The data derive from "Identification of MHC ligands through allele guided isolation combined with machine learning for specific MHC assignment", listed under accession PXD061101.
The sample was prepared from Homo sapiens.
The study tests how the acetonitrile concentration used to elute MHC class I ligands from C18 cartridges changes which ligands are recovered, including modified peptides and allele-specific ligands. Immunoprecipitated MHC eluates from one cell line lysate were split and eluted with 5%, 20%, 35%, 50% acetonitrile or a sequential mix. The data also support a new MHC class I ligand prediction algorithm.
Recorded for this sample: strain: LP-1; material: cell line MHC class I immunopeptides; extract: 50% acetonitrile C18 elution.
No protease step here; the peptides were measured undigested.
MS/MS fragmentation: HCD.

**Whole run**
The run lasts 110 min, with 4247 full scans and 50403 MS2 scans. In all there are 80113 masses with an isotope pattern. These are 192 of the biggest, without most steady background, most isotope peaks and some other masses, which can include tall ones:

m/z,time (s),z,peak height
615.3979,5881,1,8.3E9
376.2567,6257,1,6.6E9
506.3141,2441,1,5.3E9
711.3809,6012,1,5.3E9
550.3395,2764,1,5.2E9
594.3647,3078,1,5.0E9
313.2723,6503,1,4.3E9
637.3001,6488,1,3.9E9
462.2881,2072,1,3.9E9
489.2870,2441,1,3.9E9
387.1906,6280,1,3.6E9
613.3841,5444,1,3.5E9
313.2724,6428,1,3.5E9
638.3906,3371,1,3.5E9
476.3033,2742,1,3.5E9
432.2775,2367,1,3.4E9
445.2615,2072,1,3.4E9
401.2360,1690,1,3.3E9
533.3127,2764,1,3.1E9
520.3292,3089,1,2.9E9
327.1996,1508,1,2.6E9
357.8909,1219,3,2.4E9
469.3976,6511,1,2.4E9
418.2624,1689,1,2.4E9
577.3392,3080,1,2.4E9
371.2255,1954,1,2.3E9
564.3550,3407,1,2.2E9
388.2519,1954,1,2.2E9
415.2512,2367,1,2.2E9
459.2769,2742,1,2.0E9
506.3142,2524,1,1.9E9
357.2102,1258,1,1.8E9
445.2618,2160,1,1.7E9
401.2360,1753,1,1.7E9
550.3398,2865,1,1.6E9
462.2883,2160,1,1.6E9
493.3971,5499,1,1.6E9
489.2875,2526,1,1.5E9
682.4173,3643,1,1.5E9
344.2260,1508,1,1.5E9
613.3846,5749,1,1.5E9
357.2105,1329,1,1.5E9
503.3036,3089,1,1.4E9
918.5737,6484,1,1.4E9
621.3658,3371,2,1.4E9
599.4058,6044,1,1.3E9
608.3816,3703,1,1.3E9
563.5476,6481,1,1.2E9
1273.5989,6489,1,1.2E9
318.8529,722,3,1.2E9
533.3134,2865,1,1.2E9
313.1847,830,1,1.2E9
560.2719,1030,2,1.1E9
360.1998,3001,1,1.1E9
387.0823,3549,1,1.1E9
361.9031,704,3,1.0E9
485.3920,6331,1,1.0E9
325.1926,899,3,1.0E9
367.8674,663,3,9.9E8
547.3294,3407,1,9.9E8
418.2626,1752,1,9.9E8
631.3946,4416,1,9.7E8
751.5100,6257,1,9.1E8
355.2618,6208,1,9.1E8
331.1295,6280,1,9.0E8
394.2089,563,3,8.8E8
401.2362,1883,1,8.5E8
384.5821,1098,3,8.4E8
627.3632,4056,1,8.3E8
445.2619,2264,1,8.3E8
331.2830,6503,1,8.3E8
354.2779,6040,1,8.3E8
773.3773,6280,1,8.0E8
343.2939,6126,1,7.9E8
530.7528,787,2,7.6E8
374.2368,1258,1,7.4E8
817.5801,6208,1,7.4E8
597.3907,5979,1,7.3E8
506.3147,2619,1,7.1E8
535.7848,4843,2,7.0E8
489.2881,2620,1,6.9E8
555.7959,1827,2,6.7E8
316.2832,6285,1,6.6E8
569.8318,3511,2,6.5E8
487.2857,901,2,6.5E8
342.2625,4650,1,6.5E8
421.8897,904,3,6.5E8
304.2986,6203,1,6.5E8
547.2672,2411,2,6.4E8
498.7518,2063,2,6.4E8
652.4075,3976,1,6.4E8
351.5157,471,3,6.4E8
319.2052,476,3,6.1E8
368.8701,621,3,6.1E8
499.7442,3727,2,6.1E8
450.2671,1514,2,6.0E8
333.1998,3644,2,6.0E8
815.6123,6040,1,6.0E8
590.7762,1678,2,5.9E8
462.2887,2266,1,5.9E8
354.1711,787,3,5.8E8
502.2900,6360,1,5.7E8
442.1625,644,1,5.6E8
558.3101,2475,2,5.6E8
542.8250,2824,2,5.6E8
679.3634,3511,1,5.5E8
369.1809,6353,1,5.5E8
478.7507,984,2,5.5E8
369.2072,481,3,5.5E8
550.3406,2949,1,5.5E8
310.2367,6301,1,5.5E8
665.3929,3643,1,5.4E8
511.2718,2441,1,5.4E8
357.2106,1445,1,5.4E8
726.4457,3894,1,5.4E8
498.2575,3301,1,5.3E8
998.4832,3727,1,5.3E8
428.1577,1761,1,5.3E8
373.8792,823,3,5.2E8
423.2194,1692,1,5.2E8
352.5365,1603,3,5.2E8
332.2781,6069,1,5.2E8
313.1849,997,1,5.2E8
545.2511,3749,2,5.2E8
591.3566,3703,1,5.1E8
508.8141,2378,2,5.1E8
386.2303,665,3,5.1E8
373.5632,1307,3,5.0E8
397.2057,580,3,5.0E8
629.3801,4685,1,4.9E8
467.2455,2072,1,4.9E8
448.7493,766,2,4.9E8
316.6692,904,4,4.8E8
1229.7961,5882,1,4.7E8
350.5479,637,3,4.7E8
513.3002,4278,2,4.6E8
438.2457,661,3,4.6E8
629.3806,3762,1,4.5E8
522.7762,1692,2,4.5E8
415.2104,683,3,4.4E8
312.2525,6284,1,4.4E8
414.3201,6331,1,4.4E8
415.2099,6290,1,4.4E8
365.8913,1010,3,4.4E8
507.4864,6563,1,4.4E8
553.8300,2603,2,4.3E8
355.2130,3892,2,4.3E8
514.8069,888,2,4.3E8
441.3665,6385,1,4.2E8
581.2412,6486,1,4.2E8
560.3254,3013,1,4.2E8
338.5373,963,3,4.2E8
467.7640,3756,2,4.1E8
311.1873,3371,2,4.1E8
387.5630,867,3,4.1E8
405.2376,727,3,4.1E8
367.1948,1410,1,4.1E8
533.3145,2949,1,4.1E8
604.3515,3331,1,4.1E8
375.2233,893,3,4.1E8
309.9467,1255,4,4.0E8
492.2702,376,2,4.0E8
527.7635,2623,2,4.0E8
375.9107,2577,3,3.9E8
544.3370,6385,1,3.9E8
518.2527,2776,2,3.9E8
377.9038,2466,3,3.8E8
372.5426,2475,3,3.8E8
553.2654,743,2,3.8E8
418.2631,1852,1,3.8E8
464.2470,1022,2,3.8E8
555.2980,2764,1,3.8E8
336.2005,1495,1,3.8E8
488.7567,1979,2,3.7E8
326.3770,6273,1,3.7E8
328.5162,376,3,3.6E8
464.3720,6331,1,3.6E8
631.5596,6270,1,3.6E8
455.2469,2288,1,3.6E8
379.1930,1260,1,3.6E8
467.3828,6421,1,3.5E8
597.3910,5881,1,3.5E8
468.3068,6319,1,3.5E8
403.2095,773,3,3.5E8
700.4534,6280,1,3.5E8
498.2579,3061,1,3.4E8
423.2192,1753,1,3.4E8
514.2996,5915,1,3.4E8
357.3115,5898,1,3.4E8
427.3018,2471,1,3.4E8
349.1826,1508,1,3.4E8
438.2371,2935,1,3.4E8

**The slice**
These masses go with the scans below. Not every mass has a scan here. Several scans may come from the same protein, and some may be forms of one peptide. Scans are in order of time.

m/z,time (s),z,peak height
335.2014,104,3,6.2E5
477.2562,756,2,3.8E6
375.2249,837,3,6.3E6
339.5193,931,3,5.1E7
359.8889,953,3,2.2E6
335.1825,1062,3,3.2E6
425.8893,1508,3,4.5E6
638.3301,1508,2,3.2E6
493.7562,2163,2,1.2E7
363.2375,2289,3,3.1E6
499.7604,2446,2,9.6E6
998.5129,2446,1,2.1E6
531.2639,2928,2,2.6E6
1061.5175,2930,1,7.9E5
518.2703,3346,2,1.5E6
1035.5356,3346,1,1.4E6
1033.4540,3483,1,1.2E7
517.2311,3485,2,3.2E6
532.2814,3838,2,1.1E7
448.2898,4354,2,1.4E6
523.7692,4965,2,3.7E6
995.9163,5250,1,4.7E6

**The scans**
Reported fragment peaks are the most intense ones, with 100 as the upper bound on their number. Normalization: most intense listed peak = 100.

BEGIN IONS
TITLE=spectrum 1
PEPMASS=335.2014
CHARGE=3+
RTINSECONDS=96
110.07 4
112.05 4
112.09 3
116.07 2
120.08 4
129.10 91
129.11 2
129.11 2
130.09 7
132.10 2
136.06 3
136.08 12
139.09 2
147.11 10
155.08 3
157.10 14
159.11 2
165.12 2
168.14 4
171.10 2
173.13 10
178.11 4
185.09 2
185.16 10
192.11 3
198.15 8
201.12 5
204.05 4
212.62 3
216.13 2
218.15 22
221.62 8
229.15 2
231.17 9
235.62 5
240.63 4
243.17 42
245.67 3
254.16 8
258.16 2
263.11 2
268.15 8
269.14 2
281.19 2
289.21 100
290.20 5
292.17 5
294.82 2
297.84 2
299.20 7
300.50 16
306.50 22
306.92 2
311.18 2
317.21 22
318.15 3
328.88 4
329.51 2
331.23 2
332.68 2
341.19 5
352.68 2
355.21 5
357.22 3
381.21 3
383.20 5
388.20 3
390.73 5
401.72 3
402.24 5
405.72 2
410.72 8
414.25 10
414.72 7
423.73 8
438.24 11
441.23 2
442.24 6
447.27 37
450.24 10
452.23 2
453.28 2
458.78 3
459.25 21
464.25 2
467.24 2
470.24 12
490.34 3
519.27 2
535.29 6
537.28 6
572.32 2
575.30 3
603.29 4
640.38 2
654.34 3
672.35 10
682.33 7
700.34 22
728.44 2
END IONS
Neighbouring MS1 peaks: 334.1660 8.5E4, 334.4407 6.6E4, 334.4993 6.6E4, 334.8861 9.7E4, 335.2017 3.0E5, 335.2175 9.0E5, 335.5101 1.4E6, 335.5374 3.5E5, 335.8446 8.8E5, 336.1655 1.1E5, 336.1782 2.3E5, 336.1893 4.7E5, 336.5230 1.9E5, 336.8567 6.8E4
Peptide candidates:
1) SLRQSTIAK	90%
Ion assignments:
147.11: y1
218.15: y2
331.23: y3
402.24: y7^2+
458.78: y8^2+
201.12: b2
357.22: b3
572.32: b5
129.10: y1-H2O
130.09: y1-NH3
173.13: a2
112.09: imm(R-NH3)
Probably mixed in: SPREPGYKA, 3+, precursor 335.51. Ions: b2 185.09, b3 341.19, y3 381.21, y4 438.24, b4 470.24, y5 535.29

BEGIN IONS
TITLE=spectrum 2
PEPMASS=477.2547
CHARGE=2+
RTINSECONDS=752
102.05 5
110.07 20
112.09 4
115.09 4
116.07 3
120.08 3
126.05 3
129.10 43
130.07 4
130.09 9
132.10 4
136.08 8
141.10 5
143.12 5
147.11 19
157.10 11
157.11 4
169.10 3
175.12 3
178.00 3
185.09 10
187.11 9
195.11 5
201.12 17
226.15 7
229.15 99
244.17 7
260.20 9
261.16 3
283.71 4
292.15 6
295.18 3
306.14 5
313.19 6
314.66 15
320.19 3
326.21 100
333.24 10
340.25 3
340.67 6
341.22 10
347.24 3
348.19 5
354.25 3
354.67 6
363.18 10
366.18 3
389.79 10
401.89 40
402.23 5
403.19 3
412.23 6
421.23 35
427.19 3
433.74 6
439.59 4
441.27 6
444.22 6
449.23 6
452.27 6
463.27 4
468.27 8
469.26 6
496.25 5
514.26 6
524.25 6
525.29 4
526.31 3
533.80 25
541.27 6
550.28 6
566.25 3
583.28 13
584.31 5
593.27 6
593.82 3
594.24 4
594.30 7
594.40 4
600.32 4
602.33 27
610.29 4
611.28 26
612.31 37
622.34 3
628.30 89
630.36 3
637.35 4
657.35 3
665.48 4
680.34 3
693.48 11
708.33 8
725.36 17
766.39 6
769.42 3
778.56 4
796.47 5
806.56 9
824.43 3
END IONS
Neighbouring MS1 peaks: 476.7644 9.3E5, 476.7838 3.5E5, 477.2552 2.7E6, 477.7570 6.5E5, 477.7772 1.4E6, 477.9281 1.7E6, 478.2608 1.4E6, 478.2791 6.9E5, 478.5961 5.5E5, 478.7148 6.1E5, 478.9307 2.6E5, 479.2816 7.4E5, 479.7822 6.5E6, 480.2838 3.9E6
Peptide candidates: no reliable match

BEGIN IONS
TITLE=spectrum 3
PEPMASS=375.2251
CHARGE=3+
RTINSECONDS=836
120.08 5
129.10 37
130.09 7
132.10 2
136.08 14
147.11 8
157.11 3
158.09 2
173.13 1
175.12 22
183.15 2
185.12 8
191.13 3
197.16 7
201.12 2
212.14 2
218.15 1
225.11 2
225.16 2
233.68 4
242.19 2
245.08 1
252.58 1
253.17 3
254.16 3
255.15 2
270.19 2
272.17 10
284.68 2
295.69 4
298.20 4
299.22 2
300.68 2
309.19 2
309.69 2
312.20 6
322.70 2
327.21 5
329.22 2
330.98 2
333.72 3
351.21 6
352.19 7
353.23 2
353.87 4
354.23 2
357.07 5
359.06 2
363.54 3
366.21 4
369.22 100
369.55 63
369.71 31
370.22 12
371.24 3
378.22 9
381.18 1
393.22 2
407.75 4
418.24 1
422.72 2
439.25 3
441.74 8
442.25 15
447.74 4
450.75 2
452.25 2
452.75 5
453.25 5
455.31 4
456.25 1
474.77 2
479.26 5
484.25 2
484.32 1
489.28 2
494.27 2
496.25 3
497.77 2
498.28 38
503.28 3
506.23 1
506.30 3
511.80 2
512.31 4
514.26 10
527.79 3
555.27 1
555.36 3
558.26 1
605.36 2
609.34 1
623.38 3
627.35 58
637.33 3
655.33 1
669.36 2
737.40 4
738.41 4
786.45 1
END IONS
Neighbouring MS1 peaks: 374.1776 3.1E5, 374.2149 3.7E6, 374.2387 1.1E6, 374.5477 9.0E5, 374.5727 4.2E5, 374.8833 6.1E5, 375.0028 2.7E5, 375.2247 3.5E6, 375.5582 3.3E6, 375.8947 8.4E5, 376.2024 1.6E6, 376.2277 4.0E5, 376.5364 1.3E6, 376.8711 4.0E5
Peptide candidates:
1) KIRIEDPPR	99%
Ion assignments:
175.12: y1
272.17: y2
369.22: y3
185.12: y3^2+
484.25: y4
441.74: y7^2+
498.28: y8^2+
242.19: b2
378.22: b6^2+
157.11: y1-H2O
158.09: y1-NH3
254.16: y2-H2O
255.15: y2-NH3
351.21: y3-H2O
352.19: y3-NH3
489.28: y8-H2O^2+
225.16: b2-NH3
191.13: b3-NH3^2+
623.38: b5-NH3
312.20: b5-NH3^2+
738.41: b6-NH3
369.71: b6-NH3^2+
418.24: b7-NH3^2+
369.55: precursor-NH3^3+
245.08: internal ED
270.19: internal IR
514.26: internal RIED

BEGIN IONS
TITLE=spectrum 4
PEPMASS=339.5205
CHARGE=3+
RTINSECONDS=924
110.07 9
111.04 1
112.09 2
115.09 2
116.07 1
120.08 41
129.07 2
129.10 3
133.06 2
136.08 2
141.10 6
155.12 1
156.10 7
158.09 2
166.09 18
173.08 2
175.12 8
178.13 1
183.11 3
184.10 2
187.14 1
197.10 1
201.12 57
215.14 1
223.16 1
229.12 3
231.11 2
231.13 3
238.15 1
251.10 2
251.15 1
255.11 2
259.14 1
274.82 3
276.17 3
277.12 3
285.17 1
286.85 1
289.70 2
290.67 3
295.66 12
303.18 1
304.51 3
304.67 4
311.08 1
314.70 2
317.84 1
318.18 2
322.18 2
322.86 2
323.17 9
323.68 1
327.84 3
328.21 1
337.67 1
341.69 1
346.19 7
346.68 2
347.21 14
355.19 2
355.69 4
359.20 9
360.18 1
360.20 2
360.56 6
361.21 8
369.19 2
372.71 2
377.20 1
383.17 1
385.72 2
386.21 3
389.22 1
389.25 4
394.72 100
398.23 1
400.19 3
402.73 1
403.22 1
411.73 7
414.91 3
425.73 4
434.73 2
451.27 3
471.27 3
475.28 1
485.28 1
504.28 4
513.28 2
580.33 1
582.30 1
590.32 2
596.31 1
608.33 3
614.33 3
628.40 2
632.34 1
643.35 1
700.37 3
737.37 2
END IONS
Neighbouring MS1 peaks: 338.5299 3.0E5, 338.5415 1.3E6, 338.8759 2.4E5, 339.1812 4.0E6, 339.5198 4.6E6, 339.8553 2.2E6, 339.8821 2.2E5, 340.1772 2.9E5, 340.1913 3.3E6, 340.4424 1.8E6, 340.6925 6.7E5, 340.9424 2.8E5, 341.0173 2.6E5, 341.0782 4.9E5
Peptide candidates:
1) DIAGRDITR	99%
Ion assignments:
175.12: y1
276.17: y2
389.25: y3
504.28: y4
359.20: y6^2+
394.72: y7^2+
451.27: y8^2+
229.12: b2
513.28: b5
158.09: y1-NH3
259.14: y2-NH3
643.35: y5-NH3
322.18: y5-NH3^2+
700.37: y6-NH3
385.72: y7-H2O^2+
386.21: y7-NH3^2+
201.12: a2
485.28: a5
129.07: internal AG
187.14: internal IT-CO
215.14: internal IT
285.17: internal AGR
400.19: internal AGRD
112.09: imm(R-NH3)

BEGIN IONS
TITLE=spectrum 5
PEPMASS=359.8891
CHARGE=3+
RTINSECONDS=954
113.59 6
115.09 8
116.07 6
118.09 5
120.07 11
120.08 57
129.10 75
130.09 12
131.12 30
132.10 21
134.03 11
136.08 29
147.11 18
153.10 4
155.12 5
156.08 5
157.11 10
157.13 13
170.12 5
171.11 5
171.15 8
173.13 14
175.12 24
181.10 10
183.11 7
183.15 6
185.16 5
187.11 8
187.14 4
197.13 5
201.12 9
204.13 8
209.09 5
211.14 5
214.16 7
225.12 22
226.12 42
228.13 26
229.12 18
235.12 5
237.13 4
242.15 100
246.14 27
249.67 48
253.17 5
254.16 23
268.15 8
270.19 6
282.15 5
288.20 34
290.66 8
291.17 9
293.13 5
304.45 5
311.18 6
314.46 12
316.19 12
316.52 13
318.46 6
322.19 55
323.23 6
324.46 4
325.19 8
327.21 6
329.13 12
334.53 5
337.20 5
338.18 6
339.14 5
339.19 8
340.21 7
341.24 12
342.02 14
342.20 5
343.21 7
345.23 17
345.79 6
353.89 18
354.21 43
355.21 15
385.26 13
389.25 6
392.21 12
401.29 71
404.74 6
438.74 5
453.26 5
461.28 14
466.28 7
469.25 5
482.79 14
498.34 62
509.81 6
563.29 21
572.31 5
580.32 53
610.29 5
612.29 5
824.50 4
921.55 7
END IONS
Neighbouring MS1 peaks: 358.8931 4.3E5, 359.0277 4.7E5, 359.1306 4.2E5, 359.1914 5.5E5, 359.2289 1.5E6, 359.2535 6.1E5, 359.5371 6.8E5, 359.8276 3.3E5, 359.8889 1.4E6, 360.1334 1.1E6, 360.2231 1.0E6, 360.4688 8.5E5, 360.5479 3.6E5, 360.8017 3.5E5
Peptide candidates:
1) RPPQTPLRL	99%
Ion assignments:
132.10: y1
288.20: y2
401.29: y3
498.34: y4
249.67: y4^2+
824.50: y7
921.55: y8
461.28: y8^2+
254.16: b2
580.32: b5
290.66: b5^2+
339.19: b6^2+
270.19: y2-H2O
237.13: b2-NH3
563.29: b5-NH3
282.15: b5-NH3^2+
353.89: precursor-H2O^3+
354.21: precursor-NH3^3+

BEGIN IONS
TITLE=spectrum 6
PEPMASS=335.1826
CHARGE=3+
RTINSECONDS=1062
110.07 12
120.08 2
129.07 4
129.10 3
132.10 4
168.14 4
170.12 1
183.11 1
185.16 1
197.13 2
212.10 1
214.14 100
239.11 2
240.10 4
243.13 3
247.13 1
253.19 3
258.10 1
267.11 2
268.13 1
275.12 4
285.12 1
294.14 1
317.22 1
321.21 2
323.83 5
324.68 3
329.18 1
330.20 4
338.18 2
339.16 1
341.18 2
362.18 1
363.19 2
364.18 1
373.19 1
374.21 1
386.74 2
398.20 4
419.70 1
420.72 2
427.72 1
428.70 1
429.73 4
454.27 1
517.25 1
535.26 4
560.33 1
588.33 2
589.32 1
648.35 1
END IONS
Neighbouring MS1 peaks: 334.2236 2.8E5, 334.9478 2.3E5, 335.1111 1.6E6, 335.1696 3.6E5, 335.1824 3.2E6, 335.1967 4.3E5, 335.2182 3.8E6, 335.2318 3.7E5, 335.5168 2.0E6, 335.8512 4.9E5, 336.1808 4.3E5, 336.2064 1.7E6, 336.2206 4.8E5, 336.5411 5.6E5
Peptide candidates:
1) QQVLHHEL	99%
Ion assignments:
132.10: y1
398.20: y3
535.26: y4
268.13: y4^2+
648.35: y5
324.68: y5^2+
374.21: y6^2+
243.13: y2-H2O
517.25: y4-H2O
429.73: y7-NH3^2+
239.11: b2-H2O
240.10: b2-NH3
338.18: b3-H2O
339.16: b3-NH3
588.33: b5-H2O
363.19: b6-H2O^2+
427.72: b7-H2O^2+
329.18: precursor-H2O^3+
110.07: imm(H)

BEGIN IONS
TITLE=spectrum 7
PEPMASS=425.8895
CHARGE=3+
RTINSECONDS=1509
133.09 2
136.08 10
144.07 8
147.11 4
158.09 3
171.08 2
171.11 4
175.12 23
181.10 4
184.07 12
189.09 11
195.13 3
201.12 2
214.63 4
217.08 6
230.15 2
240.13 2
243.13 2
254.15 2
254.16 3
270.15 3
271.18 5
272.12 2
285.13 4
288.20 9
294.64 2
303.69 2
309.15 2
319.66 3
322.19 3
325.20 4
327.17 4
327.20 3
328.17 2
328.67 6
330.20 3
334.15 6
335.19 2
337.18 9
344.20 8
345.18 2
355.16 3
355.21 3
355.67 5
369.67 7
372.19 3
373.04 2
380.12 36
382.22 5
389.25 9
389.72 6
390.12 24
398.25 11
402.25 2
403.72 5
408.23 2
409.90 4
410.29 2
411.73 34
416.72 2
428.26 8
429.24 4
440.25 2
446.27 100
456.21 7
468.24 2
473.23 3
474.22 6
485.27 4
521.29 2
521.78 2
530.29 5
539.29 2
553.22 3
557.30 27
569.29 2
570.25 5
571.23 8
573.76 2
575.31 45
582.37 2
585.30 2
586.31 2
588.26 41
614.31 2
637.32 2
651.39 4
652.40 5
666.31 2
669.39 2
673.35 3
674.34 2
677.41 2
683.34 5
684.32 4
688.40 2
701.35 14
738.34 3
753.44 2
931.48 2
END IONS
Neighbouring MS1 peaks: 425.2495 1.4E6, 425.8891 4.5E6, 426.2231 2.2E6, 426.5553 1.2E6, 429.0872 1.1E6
Peptide candidates:
1) DTKENLEGTLR	99%
Ion assignments:
175.12: y1
288.20: y2
389.25: y3
195.13: y3^2+
446.27: y4
575.31: y5
688.40: y6
931.48: y8
530.29: y9^2+
217.08: b2
345.18: b3
474.22: b4
588.26: b5
294.64: b5^2+
701.35: b6
158.09: y1-NH3
271.18: y2-NH3
428.26: y4-H2O
214.63: y4-H2O^2+
557.30: y5-H2O
521.29: y9-H2O^2+
521.78: y9-NH3^2+
327.17: b3-H2O
456.21: b4-H2O
570.25: b5-H2O
571.23: b5-NH3
683.34: b6-H2O
684.32: b6-NH3
189.09: a2
673.35: a6
230.15: internal TK
243.13: internal LE
372.19: internal KEN
473.23: internal TKEN
485.27: internal KENL

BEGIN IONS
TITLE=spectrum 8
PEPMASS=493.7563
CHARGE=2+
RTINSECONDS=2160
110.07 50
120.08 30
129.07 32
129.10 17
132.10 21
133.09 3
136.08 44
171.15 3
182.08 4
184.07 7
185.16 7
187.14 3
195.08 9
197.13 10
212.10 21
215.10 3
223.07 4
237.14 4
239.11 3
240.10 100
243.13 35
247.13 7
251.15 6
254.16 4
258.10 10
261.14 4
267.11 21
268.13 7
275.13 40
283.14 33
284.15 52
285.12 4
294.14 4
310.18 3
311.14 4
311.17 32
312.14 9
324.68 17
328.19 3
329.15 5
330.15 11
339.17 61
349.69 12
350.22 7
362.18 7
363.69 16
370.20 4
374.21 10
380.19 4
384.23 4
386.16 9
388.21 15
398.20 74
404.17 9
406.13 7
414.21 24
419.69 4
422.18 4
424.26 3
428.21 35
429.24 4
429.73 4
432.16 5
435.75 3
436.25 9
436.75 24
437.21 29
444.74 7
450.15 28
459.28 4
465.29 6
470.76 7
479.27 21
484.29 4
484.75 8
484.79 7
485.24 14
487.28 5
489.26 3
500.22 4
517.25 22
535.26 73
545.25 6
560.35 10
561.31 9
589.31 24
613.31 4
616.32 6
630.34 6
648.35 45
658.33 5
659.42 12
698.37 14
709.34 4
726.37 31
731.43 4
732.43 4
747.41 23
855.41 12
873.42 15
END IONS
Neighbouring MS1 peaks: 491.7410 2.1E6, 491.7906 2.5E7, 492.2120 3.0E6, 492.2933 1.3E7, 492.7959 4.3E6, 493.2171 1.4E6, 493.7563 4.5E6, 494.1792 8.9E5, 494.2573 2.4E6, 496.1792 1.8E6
Compared with scan 6, the neutral mass is about 17.03 Da lighter. Recurring here: scan 6's y1, y3, y4, y4^2+, y5, y5^2+ and y6^2+.
Peptide candidates:
1) (-17.03)-QQVLHHEL	99%
Ion assignments:
132.10: y1
261.14: y2
398.20: y3
535.26: y4
268.13: y4^2+
648.35: y5
324.68: y5^2+
747.41: y6
374.21: y6^2+
240.10: b2
339.17: b3
589.31: b5
726.37: b6
363.69: b6^2+
855.41: b7
428.21: b7^2+
243.13: y2-H2O
380.19: y3-H2O
517.25: y4-H2O
630.34: y5-H2O
429.24: y7-H2O^2+
429.73: y7-NH3^2+
223.07: b2-NH3
709.34: b6-NH3
419.69: b7-NH3^2+
212.10: a2
311.17: a3
561.31: a5
698.37: a6
484.75: precursor-H2O^2+
485.24: precursor-NH3^2+
239.11: internal HE-CO
247.13: internal HH-CO
251.15: internal LH
267.11: internal HE
275.13: internal HH
350.22: internal VLH
386.16: internal HHE-H2O
388.21: internal LHH
404.17: internal HHE
487.28: internal VLHH
110.07: imm(H)

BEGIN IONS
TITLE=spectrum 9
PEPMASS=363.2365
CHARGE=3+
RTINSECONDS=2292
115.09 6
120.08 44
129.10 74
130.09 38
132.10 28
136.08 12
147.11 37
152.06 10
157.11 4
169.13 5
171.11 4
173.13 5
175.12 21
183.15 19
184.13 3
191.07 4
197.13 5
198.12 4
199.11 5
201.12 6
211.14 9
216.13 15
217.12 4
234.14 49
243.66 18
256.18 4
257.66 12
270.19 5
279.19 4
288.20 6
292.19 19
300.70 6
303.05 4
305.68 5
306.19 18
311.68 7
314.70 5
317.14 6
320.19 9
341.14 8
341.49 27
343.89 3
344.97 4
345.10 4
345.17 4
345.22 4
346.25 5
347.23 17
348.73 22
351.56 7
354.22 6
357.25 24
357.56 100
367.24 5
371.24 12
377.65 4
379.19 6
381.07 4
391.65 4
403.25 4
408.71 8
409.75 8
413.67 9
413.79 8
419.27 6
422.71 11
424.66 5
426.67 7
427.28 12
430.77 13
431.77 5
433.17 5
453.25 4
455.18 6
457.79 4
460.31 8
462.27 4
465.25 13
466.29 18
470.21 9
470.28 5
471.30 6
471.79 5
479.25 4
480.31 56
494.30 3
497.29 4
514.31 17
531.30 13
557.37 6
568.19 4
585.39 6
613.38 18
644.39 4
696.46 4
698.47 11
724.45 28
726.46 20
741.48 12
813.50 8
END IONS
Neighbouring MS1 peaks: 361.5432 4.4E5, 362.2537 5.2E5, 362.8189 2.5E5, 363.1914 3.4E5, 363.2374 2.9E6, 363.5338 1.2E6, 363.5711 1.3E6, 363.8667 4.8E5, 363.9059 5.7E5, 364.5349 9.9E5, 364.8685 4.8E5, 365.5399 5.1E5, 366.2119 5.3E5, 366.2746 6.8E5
Peptide candidates:
1) KVRFPLISK	99%
Ion assignments:
147.11: y1
234.14: y2
347.23: y3
460.31: y4
557.37: y5
279.19: y5^2+
430.77: y7^2+
480.31: y8^2+
314.70: b5^2+
741.48: b6
371.24: b6^2+
471.30: b8^2+
129.10: y1-H2O
130.09: y1-NH3
216.13: y2-H2O
217.12: y2-NH3
471.79: y8-NH3^2+
211.14: b2-NH3
367.24: b3-NH3
184.13: b3-NH3^2+
514.31: b4-NH3
257.66: b4-NH3^2+
306.19: b5-NH3^2+
724.45: b6-NH3
419.27: b7-NH3^2+
357.56: precursor-NH3^3+
173.13: internal IS-CO
201.12: internal IS
256.18: internal VR
403.25: internal VRF
120.08: imm(F)

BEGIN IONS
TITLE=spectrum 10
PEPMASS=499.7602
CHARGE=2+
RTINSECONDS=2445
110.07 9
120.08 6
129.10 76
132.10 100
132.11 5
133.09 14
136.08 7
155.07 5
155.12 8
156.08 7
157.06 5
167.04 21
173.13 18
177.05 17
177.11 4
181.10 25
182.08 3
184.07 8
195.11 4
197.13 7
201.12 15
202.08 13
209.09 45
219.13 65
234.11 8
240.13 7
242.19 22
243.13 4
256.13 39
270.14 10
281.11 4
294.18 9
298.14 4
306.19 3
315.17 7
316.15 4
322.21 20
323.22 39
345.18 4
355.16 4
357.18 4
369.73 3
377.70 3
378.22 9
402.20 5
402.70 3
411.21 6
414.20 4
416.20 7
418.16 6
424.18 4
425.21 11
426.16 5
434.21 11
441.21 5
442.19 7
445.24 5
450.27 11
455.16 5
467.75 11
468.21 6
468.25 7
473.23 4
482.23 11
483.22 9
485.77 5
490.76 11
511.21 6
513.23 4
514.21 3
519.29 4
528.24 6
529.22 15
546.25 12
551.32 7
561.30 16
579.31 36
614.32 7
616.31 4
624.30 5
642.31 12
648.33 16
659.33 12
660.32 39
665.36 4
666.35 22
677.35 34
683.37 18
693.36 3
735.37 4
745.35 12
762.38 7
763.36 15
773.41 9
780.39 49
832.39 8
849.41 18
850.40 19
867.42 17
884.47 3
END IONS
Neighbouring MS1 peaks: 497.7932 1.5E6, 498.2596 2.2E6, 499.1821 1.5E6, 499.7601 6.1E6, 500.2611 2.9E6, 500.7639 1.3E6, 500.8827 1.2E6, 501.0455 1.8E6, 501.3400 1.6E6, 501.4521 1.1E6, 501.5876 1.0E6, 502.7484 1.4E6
Peptide candidates:
1) (-17.03)-QPIKESNSL	99%
Ion assignments:
132.10: y1
219.13: y2
677.35: y6
209.09: b2
450.27: b4
579.31: b5
666.35: b6
780.39: b7
867.42: b8
434.21: b8^2+
201.12: y2-H2O
315.17: y3-H2O
316.15: y3-NH3
659.33: y6-H2O
660.32: y6-NH3
773.41: y7-NH3
561.30: b5-H2O
648.33: b6-H2O
762.38: b7-H2O
763.36: b7-NH3
849.41: b8-H2O
850.40: b8-NH3
425.21: b8-H2O^2+
181.10: a2
294.18: a3
551.32: a5
490.76: precursor-H2O^2+
184.07: internal SN-H2O
202.08: internal SN
242.19: internal IK
345.18: internal KES
418.16: internal ESNS

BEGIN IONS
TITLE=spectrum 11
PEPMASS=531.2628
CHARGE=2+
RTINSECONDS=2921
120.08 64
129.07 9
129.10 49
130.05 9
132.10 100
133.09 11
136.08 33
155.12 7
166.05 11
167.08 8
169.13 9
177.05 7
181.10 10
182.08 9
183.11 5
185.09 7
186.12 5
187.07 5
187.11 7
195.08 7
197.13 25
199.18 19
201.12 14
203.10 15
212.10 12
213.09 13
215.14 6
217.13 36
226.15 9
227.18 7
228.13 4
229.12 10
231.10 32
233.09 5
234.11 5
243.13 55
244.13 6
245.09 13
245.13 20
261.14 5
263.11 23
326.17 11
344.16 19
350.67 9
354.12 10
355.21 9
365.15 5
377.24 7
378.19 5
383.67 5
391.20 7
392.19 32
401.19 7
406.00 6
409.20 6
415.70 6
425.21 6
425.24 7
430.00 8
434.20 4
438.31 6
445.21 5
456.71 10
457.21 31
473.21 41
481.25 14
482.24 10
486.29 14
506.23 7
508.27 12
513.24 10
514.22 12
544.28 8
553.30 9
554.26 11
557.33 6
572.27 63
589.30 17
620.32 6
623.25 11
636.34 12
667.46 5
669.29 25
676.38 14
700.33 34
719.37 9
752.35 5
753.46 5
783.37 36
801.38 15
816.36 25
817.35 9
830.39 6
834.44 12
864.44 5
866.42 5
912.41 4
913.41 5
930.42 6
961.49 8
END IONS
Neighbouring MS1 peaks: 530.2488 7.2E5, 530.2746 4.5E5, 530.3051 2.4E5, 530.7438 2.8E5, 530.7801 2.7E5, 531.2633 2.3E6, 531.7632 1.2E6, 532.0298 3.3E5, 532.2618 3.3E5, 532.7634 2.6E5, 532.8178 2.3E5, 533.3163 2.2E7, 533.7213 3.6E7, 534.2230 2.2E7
Peptide candidates:
1) M(+15.99)PVEVQTEL	95%
Ion assignments:
132.10: y1
261.14: y2
245.09: b2
344.16: b3
473.21: b4
572.27: b5
700.33: b6
801.38: b7
930.42: b8
243.13: y2-H2O
181.10: b2-CH4SO
508.27: b5-CH4SO
554.26: b5-H2O
636.34: b6-CH4SO
783.37: b7-H2O
866.42: b8-CH4SO
912.41: b8-H2O
445.21: a4
544.28: a5
326.17: internal PVE
425.24: internal PVEV
553.30: internal PVEVQ

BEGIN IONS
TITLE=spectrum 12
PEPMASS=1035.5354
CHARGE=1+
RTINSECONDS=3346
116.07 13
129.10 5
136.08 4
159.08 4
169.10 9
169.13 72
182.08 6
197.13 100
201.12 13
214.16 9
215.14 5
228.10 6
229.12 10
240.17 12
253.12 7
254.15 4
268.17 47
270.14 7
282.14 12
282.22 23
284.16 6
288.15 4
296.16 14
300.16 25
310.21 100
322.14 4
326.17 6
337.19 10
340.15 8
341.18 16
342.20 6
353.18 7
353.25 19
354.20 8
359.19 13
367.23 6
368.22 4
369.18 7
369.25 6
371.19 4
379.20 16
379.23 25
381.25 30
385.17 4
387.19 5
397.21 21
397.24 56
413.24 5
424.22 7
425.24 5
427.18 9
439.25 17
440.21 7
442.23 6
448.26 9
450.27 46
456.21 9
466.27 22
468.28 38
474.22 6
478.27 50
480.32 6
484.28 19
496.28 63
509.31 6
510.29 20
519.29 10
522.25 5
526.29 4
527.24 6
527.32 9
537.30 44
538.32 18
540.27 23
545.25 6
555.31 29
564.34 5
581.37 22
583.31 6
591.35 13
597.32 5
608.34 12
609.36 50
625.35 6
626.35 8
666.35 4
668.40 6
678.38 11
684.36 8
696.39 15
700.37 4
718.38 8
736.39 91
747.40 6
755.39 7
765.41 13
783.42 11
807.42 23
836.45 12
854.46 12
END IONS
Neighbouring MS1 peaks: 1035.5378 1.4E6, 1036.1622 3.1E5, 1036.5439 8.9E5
Peptide candidates:
1) EVAPVISSAY	99%
Ion assignments:
182.08: y1
253.12: y2
340.15: y3
427.18: y4
540.27: y5
736.39: y7
807.42: y8
229.12: b2
300.16: b3
397.21: b4
496.28: b5
609.36: b6
696.39: b7
783.42: b8
854.46: b9
322.14: y3-H2O
522.25: y5-H2O
718.38: y7-H2O
478.27: b5-H2O
591.35: b6-H2O
678.38: b7-H2O
765.41: b8-H2O
836.45: b9-H2O
201.12: a2
468.28: a5
581.37: a6
668.40: a7
268.17: internal VAP
270.14: internal ISS-H2O
288.15: internal ISS
310.21: internal PVI
359.19: internal ISSA
367.23: internal VAPV
381.25: internal APVI
397.24: internal PVIS
484.28: internal PVISS
555.31: internal PVISSA
136.08: imm(Y)

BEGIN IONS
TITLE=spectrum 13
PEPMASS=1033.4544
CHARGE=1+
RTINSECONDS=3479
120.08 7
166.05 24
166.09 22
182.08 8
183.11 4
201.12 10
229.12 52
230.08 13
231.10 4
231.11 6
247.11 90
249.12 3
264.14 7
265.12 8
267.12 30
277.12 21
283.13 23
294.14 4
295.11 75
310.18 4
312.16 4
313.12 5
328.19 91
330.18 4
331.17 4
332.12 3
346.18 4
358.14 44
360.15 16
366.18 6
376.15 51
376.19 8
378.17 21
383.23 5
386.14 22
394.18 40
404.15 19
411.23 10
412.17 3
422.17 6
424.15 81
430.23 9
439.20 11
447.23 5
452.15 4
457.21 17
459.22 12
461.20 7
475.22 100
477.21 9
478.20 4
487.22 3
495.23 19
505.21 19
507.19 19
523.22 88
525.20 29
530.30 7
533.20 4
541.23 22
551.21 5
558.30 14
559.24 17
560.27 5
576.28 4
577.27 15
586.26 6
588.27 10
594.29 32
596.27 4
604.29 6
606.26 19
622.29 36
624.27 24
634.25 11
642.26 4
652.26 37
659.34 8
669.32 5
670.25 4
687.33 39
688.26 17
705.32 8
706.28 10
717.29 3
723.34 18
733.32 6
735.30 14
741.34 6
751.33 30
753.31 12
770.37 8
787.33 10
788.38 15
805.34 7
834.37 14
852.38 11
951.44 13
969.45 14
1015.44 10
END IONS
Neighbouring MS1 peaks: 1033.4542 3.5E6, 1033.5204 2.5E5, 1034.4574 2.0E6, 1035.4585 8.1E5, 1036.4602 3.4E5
Peptide candidates:
1) VEVM(+15.99)FETY	99%
Ion assignments:
182.08: y1
283.13: y2
412.17: y3
559.24: y4
706.28: y5
805.34: y6
229.12: b2
328.19: b3
475.22: b4
622.29: b5
751.33: b6
852.38: b7
265.12: y2-H2O
541.23: y4-H2O
688.26: y5-H2O
741.34: y6-CH4SO
787.33: y6-H2O
411.23: b4-CH4SO
457.21: b4-H2O
558.30: b5-CH4SO
687.33: b6-CH4SO
733.32: b6-H2O
788.38: b7-CH4SO
834.37: b7-H2O
201.12: a2
447.23: a4
594.29: a5
723.34: a6
969.45: precursor-CH4SO
1015.44: precursor-H2O
358.14: internal EVM(+15.99)-H2O
360.15: internal FET-H2O
376.15: internal EVM(+15.99)
378.17: internal FET
394.18: internal VM(+15.99)F
424.15: internal M(+15.99)FE
523.22: internal EVM(+15.99)F
525.20: internal M(+15.99)FET
120.08: imm(F)

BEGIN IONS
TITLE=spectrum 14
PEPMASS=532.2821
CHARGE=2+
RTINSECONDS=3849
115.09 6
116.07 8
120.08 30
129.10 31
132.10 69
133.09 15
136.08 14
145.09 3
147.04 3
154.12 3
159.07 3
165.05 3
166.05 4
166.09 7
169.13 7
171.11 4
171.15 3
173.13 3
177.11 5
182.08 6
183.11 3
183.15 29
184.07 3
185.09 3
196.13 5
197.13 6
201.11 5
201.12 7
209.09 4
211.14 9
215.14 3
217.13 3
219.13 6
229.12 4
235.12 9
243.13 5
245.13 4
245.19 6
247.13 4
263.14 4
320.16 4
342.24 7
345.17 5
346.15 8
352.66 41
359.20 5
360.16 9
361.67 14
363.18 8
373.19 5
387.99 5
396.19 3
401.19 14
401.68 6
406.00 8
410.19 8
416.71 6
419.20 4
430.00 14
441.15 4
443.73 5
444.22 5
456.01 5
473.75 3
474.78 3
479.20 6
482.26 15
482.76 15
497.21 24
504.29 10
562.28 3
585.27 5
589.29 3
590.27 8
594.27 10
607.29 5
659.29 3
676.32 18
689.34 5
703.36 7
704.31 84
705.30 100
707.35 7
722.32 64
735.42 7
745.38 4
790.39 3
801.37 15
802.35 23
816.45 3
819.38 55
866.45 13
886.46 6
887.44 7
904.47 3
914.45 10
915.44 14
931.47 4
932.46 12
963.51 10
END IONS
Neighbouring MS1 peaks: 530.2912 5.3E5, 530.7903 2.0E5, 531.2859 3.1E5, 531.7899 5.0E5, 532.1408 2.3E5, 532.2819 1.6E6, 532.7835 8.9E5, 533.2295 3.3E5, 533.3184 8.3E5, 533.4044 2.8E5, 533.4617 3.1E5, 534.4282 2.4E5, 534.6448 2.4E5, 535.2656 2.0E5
Peptide candidates:
1) QPHPFDPIL	85%
2) QHPPFDPLL	10%
More than one peptide fits the precursor and some of the fragments.
Ion assignments (first sequence):
132.10: y1
245.19: y2
342.24: y3
363.18: b3
607.29: b5
722.32: b6
361.67: b6^2+
819.38: b7
410.19: b7^2+
932.46: b8
209.09: b2-NH3
345.17: b3-H2O
346.15: b3-NH3
589.29: b5-H2O
590.27: b5-NH3
704.31: b6-H2O
705.30: b6-NH3
352.66: b6-H2O^2+
801.37: b7-H2O
802.35: b7-NH3
401.19: b7-H2O^2+
401.68: b7-NH3^2+
914.45: b8-H2O
915.44: b8-NH3
904.47: a8
183.15: internal PI-CO
211.14: internal PI
217.13: internal PF-CO
235.12: internal PH
245.13: internal PF
360.16: internal PFD
497.21: internal HPFD
594.27: internal PHPFD
120.08: imm(F)

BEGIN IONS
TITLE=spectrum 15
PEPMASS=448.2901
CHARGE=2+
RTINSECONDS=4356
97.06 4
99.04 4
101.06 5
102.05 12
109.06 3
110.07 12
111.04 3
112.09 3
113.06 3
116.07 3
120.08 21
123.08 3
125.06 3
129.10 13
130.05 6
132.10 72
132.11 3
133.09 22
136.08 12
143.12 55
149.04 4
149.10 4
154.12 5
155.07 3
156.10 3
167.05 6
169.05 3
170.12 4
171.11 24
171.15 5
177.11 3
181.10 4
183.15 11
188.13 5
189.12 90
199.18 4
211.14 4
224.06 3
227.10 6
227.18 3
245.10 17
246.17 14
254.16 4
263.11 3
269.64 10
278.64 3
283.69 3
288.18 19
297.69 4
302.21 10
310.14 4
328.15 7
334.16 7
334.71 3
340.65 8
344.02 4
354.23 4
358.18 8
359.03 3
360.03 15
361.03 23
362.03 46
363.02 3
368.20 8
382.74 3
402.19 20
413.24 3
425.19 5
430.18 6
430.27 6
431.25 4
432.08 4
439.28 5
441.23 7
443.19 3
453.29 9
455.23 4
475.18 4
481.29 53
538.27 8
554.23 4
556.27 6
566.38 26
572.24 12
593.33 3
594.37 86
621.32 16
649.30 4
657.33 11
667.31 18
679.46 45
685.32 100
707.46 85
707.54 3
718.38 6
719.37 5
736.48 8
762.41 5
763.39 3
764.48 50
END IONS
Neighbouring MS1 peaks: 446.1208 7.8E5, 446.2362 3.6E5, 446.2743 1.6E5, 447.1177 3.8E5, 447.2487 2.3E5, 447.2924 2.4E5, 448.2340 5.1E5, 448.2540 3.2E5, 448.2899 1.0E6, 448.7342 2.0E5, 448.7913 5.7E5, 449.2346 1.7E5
Peptide candidates:
1) RPNLLLGL	55%
2) RPNIILGL	35%
Mass alone cannot separate the I and L versions.
Ion assignments (first sequence):
132.10: y1
189.12: y2
302.21: y3
254.16: b2
368.20: b3
481.29: b4
594.37: b5
297.69: b5^2+
707.46: b6
354.23: b6^2+
764.48: b7
382.74: b7^2+
171.11: y2-H2O
453.29: a4
566.38: a5
679.46: a6
736.48: a7
439.28: precursor-H2O^2+
112.09: imm(R-NH3)

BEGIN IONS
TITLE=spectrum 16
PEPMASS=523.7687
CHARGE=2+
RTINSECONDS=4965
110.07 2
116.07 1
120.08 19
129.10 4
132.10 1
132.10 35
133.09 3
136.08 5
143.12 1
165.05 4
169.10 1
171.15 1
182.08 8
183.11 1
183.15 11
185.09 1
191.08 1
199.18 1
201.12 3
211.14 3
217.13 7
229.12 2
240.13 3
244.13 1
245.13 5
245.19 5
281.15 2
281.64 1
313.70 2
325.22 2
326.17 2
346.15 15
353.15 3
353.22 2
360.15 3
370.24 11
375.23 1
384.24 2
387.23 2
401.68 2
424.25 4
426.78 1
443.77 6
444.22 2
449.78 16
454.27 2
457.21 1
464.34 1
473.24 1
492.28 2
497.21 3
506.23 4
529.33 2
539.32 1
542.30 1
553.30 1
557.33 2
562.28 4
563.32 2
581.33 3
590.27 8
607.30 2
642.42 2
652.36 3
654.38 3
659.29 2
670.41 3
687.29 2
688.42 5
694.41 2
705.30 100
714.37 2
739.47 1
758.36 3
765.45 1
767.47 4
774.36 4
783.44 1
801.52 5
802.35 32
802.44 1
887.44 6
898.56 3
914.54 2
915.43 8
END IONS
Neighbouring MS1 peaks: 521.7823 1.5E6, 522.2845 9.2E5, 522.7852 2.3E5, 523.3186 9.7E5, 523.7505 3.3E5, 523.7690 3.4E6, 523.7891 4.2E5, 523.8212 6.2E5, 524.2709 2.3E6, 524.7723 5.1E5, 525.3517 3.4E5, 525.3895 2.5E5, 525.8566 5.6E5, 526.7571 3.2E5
Relative to scan 14, this peptide measures about 17.03 Da lighter. Recurring here: that scan's y1 and y2. Shifted by that mass, divided by the ion's charge: that scan's b3 to 346.15, b5 to 590.27, b6 to 705.30, b6^2+ to 353.15, b7 to 802.35.
Peptide candidates:
1) (-17.03)-QPHPFDPIL	95%
Ion assignments:
132.10: y1
245.19: y2
346.15: b3
590.27: b5
705.30: b6
353.15: b6^2+
802.35: b7
401.68: b7^2+
915.43: b8
191.08: b2-H2O
687.29: b6-H2O
562.28: a5
774.36: a7
887.44: a8
183.15: internal PI-CO
211.14: internal PI
217.13: internal PF-CO
245.13: internal PF
326.17: internal DPI
360.15: internal PFD
457.21: internal PFDP
473.24: internal FDPI
497.21: internal HPFD
110.07: imm(H)
120.08: imm(F)

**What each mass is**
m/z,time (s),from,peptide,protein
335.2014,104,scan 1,SLRQSTIAK,PHF3
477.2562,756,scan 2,unassigned,-
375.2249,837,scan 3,KIRIEDPPR,ACTR2
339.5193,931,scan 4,DIAGRDITR,ACTR2
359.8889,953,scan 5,RPPQTPLRL,FAM120A
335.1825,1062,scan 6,QQVLHHEL,AGO2
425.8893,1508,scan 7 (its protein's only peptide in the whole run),DTKENLEGTLR,LIMK2 (rests on one peptide)
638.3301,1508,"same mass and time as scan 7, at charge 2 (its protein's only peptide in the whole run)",DTKENLEGTLR,LIMK2 (rests on one peptide)
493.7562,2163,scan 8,(-17.03)-QQVLHHEL,AGO2
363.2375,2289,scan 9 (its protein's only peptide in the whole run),KVRFPLISK,KLHL7 (rests on one peptide)
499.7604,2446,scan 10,(-17.03)-QPIKESNSL,USP24
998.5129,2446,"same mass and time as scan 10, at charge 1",(-17.03)-QPIKESNSL,USP24
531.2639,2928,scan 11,M(+15.99)PVEVQTEL,ZNF131
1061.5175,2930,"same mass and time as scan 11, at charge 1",M(+15.99)PVEVQTEL,ZNF131
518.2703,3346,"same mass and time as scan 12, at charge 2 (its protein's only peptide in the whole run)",EVAPVISSAY,IKZF2 (rests on one peptide)
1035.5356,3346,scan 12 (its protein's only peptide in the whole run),EVAPVISSAY,IKZF2 (rests on one peptide)
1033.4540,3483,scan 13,VEVM(+15.99)FETY,ACTR2
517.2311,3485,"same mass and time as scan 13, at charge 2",VEVM(+15.99)FETY,ACTR2
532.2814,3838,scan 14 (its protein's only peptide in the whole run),QPHPFDPIL,DCAF6 (rests on one peptide)
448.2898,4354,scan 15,RPNLLLGL (I or L uncertain),PHF3 (or a close relative)
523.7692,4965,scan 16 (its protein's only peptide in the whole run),(-17.03)-QPHPFDPIL,DCAF6 (rests on one peptide)
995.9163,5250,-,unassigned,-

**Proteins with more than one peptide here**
- Scans 1 and 15: 2 peptides of PHD finger protein 3 (PHF3, Q92576). These scans cover residues 140-148 and 1338-1345 of its 2039 residues. 1 of the peptides could also come from a close relative.
- Scans 3, 4 and 13: 3 peptides of Actin-related protein 2 (ACTR2, P61160). These scans cover residues 124-131, 183-191 and 341-349 of its 394 residues.